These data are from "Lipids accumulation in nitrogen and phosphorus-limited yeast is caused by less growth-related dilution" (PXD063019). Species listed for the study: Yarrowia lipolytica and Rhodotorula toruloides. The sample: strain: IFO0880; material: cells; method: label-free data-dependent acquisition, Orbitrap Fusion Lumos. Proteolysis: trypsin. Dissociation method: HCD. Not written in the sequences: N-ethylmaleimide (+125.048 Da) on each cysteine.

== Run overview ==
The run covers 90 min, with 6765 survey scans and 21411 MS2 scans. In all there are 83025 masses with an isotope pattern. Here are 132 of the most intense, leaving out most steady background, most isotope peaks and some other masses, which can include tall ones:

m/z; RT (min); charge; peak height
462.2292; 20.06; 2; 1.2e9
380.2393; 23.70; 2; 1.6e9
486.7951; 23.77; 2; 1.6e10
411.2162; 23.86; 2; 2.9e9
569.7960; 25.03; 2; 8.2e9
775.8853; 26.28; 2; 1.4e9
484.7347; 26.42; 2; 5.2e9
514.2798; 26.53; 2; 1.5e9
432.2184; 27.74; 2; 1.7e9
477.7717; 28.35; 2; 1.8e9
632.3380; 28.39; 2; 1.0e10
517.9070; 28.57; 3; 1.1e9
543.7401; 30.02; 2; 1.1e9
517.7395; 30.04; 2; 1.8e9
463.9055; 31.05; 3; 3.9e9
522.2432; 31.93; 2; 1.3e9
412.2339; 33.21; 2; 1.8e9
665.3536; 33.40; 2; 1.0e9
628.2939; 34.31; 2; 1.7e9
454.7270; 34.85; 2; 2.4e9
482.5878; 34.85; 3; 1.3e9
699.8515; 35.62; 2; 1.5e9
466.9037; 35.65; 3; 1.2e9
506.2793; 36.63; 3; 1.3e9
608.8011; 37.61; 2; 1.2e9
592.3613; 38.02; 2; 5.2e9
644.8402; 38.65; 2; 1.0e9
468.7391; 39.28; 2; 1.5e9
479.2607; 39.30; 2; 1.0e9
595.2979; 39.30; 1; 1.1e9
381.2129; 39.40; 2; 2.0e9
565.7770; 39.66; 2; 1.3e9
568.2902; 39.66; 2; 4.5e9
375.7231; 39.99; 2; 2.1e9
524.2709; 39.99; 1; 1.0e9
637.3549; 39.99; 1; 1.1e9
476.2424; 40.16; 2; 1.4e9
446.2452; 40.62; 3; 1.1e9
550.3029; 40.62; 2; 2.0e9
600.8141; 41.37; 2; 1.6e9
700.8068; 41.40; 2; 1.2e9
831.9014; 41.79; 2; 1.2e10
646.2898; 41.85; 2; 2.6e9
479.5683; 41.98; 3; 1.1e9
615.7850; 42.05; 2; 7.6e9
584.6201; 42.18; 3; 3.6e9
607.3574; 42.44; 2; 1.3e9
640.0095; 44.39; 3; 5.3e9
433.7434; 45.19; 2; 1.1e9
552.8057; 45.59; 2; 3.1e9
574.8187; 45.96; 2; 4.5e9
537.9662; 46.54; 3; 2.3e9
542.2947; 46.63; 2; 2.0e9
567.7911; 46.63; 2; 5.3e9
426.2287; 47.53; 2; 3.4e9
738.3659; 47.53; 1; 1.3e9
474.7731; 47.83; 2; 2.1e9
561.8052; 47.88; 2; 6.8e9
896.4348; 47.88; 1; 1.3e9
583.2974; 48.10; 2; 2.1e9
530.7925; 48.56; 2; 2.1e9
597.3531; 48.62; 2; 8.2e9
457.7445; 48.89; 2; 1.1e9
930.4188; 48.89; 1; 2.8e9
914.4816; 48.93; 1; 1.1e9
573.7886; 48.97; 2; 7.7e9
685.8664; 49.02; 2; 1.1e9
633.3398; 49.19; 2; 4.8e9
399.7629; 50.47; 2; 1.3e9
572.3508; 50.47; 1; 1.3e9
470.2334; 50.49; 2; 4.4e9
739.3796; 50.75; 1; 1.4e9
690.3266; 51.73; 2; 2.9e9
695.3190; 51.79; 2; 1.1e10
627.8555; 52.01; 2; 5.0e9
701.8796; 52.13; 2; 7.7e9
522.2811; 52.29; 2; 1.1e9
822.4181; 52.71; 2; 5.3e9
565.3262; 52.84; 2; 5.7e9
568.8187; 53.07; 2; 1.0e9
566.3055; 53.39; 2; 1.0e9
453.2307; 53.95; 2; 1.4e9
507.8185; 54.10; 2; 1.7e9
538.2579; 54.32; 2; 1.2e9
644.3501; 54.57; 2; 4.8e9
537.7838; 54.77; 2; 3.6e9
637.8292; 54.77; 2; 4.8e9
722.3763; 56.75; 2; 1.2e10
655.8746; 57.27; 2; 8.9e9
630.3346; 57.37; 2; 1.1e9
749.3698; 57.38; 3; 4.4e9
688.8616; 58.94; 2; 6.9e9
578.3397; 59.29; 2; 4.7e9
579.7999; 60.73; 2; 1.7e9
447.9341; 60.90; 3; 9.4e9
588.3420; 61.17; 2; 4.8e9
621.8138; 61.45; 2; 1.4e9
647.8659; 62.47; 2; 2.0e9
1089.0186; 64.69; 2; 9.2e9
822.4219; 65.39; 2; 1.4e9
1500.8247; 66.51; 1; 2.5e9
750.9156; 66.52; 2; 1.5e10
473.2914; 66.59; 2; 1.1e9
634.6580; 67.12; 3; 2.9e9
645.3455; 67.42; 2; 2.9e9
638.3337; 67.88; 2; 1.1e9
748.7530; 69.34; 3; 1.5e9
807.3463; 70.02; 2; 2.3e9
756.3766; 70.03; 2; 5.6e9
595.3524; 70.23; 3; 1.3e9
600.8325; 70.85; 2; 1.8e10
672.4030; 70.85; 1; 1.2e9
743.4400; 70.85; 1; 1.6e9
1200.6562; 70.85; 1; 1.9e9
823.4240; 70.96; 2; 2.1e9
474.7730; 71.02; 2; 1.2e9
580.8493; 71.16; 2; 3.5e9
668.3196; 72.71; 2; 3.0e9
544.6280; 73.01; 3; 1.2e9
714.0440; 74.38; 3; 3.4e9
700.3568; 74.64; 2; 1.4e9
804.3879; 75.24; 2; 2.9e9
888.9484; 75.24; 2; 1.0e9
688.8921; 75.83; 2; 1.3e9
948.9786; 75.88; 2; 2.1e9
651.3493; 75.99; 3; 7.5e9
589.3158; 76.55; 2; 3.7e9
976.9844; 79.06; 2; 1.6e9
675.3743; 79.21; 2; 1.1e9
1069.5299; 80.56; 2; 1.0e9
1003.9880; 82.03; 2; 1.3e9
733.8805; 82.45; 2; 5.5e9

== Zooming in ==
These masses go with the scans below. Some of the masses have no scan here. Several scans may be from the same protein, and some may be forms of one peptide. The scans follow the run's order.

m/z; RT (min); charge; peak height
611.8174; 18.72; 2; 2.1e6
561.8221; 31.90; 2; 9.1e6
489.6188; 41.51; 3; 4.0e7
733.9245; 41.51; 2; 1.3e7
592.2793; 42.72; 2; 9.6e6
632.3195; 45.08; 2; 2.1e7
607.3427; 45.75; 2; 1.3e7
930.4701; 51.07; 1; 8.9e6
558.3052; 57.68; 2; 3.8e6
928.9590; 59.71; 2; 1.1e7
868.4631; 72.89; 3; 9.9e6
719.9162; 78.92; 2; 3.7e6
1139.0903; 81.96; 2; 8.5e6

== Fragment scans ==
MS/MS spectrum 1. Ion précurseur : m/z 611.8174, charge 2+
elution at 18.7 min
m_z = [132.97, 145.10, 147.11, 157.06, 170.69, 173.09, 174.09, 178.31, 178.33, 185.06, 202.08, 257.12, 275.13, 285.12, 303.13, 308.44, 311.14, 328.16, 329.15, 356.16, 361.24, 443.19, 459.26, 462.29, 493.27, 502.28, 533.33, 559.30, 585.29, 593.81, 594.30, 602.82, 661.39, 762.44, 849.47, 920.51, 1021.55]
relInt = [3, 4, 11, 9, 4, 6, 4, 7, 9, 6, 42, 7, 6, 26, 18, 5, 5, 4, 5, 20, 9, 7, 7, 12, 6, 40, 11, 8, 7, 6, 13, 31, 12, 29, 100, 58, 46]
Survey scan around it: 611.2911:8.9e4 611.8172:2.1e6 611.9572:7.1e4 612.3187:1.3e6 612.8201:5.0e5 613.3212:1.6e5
Fragment matches: y(1) +K 147.11; y(3) +TI 361.24; y(4) +T 462.29; y(5) +A 533.33; y(6) +Q 661.39; y(7) +T 762.44; y(8) +S 849.47; y(9) +A 920.51; y(10) +T 1021.55; b(2) +SN 202.08; b(3) +T 303.13; y(10)-H2O 2+ 502.28; y(11)-H2O 2+ 559.30; b(2)-NH3 185.06; b(3)-H2O 285.12; b(4)-H2O 356.16; b(5)-H2O 443.19; a(2) 174.09; a(3) 275.13; precursor-H2O 2+ 602.82; internal TA-CO 145.10; internal TA 173.09
ID: SNTASTQATTIK (0.99)

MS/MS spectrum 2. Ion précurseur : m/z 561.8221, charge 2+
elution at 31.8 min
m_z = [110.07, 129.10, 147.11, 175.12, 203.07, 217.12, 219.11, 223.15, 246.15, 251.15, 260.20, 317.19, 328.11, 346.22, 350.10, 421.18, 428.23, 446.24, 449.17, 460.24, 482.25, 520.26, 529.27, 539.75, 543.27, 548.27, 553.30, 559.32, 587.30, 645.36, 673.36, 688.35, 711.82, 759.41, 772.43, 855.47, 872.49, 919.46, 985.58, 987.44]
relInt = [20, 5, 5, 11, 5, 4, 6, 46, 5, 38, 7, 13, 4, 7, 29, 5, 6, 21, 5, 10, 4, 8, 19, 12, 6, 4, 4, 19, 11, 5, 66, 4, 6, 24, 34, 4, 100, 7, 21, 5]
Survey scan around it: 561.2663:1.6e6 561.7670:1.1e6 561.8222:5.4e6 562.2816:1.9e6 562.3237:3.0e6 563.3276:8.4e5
Fragment matches: y(1) +R 175.12; y(6) 645.36; y(7) +N 759.41; y(8) +L 872.49; y(9) +I 985.58; b(2) +HI 251.15; y(8)-NH3 855.47; y(8)-NH3 2+ 428.23; b(3)-H2O 346.22; a(2) 223.15; precursor-NH3 2+ 553.30; H immonium 110.07
ID: HILNAQASIR (0.90)
Probable co-eluting peptide: SDM[Oxidation]VNLEAAR (2+), giving b(2) 203.07; y(2) 246.15; y(3) 317.19; b(3) 350.10; y(4) 446.24; b(4) 449.17; y(5) 559.32; y(6) 673.36; y(7) 772.43; y(8) 919.46

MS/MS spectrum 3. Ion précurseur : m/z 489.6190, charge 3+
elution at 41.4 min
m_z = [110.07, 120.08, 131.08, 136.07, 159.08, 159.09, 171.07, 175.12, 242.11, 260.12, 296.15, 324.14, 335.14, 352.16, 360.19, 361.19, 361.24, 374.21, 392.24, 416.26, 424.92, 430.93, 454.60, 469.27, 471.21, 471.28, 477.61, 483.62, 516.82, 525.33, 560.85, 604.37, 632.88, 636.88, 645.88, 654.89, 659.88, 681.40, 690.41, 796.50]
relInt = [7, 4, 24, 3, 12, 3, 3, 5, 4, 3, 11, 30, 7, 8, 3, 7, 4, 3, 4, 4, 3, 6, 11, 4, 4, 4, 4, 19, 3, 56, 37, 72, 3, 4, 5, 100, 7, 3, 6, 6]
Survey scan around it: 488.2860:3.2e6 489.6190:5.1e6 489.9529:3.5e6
Fragment matches: y(1) +R 175.12; y(3) +IQ 416.26; y(7) 796.50; y(9) 2+ +PR 525.33; y(10) 2+ +A 560.85; y(11) 2+ +S 604.37; y(12) 2+ +T 654.89; y(13) 2+ +A 690.41; b(2) +SA 159.08; b(3) +T 260.12; y(9)-NH3 2+ 516.82; y(12)-H2O 2+ 645.88; y(13)-H2O 2+ 681.40; b(3)-H2O 242.11; a(2) 131.08; precursor-H2O 3+ 483.62
ID: SATSAPRPGILIQR (0.99)

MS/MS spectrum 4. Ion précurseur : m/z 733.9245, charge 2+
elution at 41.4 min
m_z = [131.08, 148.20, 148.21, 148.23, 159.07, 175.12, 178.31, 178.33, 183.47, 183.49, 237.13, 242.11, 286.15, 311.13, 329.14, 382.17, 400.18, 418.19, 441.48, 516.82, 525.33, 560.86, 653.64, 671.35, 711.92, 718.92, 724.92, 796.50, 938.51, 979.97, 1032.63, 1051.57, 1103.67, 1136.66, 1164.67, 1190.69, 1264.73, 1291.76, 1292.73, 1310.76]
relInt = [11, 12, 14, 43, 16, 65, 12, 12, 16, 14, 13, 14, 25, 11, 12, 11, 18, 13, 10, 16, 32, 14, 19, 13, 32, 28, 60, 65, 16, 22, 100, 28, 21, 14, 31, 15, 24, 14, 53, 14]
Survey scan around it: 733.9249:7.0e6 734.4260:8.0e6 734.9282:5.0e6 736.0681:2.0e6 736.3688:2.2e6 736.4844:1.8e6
Same neutral mass as scan 3, at another charge and at about the same time. Recurring here: scan 3's b(2), y(1), y(7), y(9) 2+ and y(10) 2+.
Fragment matches: y(1) +R 175.12; y(7) 796.50; y(9) 2+ +PR 525.33; y(10) 2+ +A 560.86; b(2) +SA 159.07; b(5) +TSA 418.19; b(7) +PR 671.35; b(10) +PGI 938.51; b(11) +L 1051.57; b(12) +I 1164.67; b(13) +Q 1292.73; y(2)-NH3 286.15; y(9)-NH3 1032.63; y(9)-NH3 2+ 516.82; y(10)-NH3 1103.67; y(11)-NH3 1190.69; y(12)-NH3 1291.76; b(3)-H2O 242.11; b(4)-H2O 329.14; b(5)-H2O 400.18; a(2) 131.08; precursor-H2O 2+ 724.92
ID: SATSAPRPGILIQR (0.99)

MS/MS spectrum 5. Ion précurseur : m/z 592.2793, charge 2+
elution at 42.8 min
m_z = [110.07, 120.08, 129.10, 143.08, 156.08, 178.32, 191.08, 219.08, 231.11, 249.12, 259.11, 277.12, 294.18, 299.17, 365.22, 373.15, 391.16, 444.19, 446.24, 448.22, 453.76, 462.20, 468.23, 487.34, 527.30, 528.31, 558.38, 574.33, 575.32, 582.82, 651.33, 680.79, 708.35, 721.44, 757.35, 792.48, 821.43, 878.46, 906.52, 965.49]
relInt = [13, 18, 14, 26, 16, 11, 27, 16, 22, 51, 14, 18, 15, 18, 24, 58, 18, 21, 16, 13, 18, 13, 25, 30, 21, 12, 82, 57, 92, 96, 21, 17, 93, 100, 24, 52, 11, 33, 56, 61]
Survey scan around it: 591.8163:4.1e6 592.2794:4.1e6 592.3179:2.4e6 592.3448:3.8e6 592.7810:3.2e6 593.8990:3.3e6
Fragment matches: y(6) 651.33; y(7) +G 708.35; y(8) +L 821.43; y(9) +G 878.46; y(10) +S 965.49; b(2) +SM 219.08; a(2) 191.08; F immonium 120.08
ID: SMSGLGGFNSAR (0.90)
Probable co-eluting peptide: EFNAYAALRK (2+), giving b(2) 277.12; b(3) 391.16; b(4) 462.20; y(4) 487.34; y(5) 558.38; y(6) 721.44; y(7) 792.48; y(8) 906.52

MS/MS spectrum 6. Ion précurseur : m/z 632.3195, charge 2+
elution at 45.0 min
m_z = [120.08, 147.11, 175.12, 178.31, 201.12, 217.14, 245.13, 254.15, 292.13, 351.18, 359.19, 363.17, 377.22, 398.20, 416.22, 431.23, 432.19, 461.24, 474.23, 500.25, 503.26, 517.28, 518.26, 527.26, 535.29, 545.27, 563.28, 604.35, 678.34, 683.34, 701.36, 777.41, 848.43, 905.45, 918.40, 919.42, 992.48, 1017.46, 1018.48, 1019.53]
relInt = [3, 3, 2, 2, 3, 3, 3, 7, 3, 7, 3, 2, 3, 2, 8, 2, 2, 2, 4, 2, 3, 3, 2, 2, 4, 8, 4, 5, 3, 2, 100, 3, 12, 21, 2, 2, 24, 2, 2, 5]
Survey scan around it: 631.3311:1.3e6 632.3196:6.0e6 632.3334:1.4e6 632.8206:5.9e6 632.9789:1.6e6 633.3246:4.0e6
Fragment matches: y(1) +R 175.12; y(5) 503.26; y(7) +PT 701.36; y(7) 2+ 351.18; y(9) +GF 905.45; y(10) +S 992.48; b(4) 359.19; b(6) +GF 563.28; y(7)-H2O 683.34; b(3)-H2O 254.15; b(5)-H2O 398.20; b(6)-H2O 545.27; a(6) 535.29; internal SL 201.12; internal FP 245.13; internal SGF 292.13; F immonium 120.08
ID: ASLSGFPTSPSGR (0.99)

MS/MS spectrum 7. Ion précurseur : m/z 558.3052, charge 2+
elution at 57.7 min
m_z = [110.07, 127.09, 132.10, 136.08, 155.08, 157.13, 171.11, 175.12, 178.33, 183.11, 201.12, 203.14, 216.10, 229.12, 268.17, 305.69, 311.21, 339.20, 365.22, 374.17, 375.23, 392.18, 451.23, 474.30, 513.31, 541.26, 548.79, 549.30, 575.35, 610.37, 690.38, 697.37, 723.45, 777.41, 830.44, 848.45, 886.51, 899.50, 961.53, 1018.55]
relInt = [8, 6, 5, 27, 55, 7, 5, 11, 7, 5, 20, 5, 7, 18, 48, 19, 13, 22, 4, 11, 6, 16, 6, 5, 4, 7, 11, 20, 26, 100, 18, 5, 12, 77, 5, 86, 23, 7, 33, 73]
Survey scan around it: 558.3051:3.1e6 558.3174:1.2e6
Fragment matches: y(1) +R 175.12; y(3) +TV 375.23; y(4) +V 474.30; y(5) +T 575.35; y(6) +D 690.38; y(7) +S 777.41; y(8) +A 848.45; y(9) +L 961.53; y(10) +G 1018.55; b(2) +PG 155.08; b(3) +L 268.17; b(4) +A 339.20; b(6) +SD 541.26; y(8)-H2O 830.44; a(2) 127.09; a(4) 311.21; precursor-H2O 2+ 549.30; internal GL 171.11; internal TV-H2O 183.11; internal TV 201.12
ID: PGLASDTVTVR (0.99)

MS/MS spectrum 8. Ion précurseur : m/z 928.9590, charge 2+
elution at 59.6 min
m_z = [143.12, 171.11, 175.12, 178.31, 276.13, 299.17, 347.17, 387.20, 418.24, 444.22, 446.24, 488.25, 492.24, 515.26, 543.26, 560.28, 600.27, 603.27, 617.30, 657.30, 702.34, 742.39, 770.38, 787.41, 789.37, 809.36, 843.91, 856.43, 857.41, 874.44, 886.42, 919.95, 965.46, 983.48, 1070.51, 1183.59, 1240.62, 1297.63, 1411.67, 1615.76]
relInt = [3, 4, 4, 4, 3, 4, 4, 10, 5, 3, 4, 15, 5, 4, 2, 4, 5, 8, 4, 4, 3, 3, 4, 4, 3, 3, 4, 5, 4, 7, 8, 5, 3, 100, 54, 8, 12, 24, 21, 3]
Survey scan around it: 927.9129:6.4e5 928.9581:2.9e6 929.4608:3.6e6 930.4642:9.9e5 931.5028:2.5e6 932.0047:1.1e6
Fragment matches: y(1) +R 175.12; y(3) +PD 387.20; y(4) +T 488.25; y(5) +D 603.27; y(6) +V 702.34; y(7) +S 789.37; y(8) +P 886.42; y(9) +P 983.48; y(9) 2+ 492.24; y(10) +S 1070.51; y(11) +L 1183.59; y(12) +G 1240.62; y(13) +G 1297.63; y(14) +N 1411.67; y(16) +GF 1615.76; y(17) 2+ +A 843.91; b(2) +AV 171.11; b(4) +AG 299.17; b(5) +F 446.24; b(6) +N 560.28; b(7) +G 617.30; b(9) +GL 787.41; b(10) +S 874.44; y(9)-H2O 965.46; b(6)-NH3 543.26; b(7)-NH3 600.27; b(8)-NH3 657.30; b(9)-NH3 770.38; b(10)-H2O 856.43; b(10)-NH3 857.41; a(2) 143.12; a(5) 418.24; precursor-H2O 2+ 919.95; internal AGF 276.13
ID: AVAGFNGGLSPPSVDTPDR (0.99)

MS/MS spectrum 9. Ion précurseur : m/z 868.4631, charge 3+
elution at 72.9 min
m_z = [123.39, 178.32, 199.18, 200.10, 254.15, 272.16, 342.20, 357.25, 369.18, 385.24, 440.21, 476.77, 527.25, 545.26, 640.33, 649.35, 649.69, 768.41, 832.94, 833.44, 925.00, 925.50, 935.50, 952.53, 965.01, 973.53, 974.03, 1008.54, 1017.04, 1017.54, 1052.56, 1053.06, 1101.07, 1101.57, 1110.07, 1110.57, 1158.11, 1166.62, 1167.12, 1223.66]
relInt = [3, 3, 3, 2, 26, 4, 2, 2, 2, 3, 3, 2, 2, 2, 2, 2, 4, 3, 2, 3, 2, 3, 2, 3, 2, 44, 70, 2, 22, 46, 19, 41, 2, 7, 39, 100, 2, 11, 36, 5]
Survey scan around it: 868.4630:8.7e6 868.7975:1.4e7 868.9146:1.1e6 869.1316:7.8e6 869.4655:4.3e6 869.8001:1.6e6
Fragment matches: y(9) 952.53; y(9) 2+ 476.77; y(14) 2+ 768.41; y(15) 2+ +E 832.94; y(17) 2+ +IA 925.00; y(18) 2+ +P 973.53; y(19) 2+ +S 1017.04; y(20) 2+ +A 1052.56; y(21) 2+ +D 1110.07; b(3) +GTL 272.16; b(4) +I 385.24; b(23) 2+ 1166.62; y(9)-NH3 935.50; y(18)-NH3 2+ 965.01; y(19)-NH3 2+ 1008.54; y(21)-H2O 2+ 1101.07; y(21)-NH3 2+ 1101.57; b(3)-H2O 254.15; b(7)-H2O 640.33; a(4) 357.25; internal LID 342.20; y(15) 2+ M+1 833.44; y(17) 2+ M+1 925.50; y(18) 2+ M+1 974.03; y(19) 2+ M+1 1017.54; y(20) 2+ M+1 1053.06; y(21) 2+ M+1 1110.57
ID: GTLIDASPIAEQVEQVPAVEAGRPR (0.90)

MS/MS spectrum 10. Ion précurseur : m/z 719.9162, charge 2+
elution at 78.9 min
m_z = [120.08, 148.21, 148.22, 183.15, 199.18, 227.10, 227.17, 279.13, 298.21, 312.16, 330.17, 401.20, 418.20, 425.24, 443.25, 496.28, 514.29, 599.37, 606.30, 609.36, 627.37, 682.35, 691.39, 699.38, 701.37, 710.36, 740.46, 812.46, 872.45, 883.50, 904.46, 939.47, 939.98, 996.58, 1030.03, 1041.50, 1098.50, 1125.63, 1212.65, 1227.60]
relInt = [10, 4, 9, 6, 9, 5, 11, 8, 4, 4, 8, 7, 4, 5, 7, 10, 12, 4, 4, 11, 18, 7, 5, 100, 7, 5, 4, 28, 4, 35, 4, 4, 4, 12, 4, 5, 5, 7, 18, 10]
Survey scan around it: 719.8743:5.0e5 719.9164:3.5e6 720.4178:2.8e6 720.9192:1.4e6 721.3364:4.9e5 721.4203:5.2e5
Fragment matches: no assignments
ID: unknown

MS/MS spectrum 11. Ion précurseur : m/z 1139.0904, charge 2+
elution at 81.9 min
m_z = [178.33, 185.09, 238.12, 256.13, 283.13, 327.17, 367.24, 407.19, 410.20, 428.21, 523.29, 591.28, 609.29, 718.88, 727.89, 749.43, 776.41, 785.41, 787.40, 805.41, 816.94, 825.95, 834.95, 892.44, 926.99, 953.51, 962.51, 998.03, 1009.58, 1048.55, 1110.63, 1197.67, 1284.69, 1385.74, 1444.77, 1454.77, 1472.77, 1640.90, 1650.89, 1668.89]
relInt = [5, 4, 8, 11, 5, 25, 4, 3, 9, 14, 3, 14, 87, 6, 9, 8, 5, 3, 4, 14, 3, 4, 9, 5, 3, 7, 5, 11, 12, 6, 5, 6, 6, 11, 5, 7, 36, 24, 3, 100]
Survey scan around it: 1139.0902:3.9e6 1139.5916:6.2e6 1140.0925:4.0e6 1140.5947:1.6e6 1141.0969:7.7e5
Fragment matches: y(2) +TY 283.13; y(6) 609.29; y(8) +PV 805.41; y(9) +S 892.44; b(3) +RPL 367.24; b(7) 749.43; b(9) +FI 1009.58; b(10) +T 1110.63; b(11) +S 1197.67; b(12) +S 1284.69; b(13) +T 1385.74; b(14) +S 1472.77; b(15) 2+ +P 785.41; b(16) +V 1668.89; b(16) 2+ 834.95; b(18) 2+ +PS 926.99; b(19) 2+ +A 962.51; b(20) 2+ +A 998.03; b(21) 2+ +T 1048.55; y(4)-H2O 407.19; y(6)-H2O 591.28; y(8)-H2O 787.40; b(14)-H2O 1454.77; b(14)-H2O 2+ 727.89; b(15)-H2O 2+ 776.41; b(16)-H2O 1650.89; b(16)-H2O 2+ 825.95; b(19)-H2O 2+ 953.51; a(14) 1444.77; a(16) 1640.90; internal SP 185.09; internal PSA-H2O 238.12; internal PSA 256.13; internal PSAA 327.17; internal PSAAT 428.21; internal PVPSAA 523.29
ID: RPLPLGDFITSSTSPVPSAATY (0.99)

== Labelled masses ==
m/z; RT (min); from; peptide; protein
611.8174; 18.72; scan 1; SNTASTQATTIK; Uncharacterized protein (A0A2T0A4H2)
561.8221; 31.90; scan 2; HILNAQASIR; BY PROTMAP: gi|472583810|gb|EMS21434.1| zinc finger, C2H2-type protein [Rhodosporidium toruloides NP11] gi|647402227|emb|CDR48509.1| RHTO0S18e01618g1_1 [Rhodosporidium toruloides] (A0A0K3CCX6)
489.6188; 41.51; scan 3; SATSAPRPGILIQR; Uncharacterized protein (A0A2T0A4H2)
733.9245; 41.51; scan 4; SATSAPRPGILIQR; Uncharacterized protein (A0A2T0A4H2)
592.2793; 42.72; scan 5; SMSGLGGFNSAR; Uncharacterized protein (A0A2T0A694)
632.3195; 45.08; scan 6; ASLSGFPTSPSGR; Uncharacterized protein (A0A2T0A694)
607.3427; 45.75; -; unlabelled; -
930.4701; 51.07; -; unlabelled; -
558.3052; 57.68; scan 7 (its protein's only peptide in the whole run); PGLASDTVTVR; Proteasome subunit beta (A0A061AVP2) (rests on one peptide)
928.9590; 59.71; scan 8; AVAGFNGGLSPPSVDTPDR; Uncharacterized protein (A0A2T0A4H2)
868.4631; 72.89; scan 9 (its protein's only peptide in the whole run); GTLIDASPIAEQVEQVPAVEAGRPR; Uncharacterized protein (A0A0K3CHH2) (rests on one peptide)
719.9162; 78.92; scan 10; unlabelled; -
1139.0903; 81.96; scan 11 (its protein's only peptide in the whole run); RPLPLGDFITSSTSPVPSAATY; Autophagy-related protein 4 (A0A2T0AEQ9) (rests on one peptide)

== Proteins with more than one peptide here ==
- Scans 1, 3, 4 and 8: 3 peptides of Uncharacterized protein (AAT19DRAFT_16842, A0A2T0A4H2). These scans cover residues 581-592, 762-780 and 821-834 of its 919 residues.
- Scans 5 and 6: 2 peptides of Uncharacterized protein (AAT19DRAFT_15105, A0A2T0A694). These scans cover residues 220-231 and 278-290 of its 1054 residues.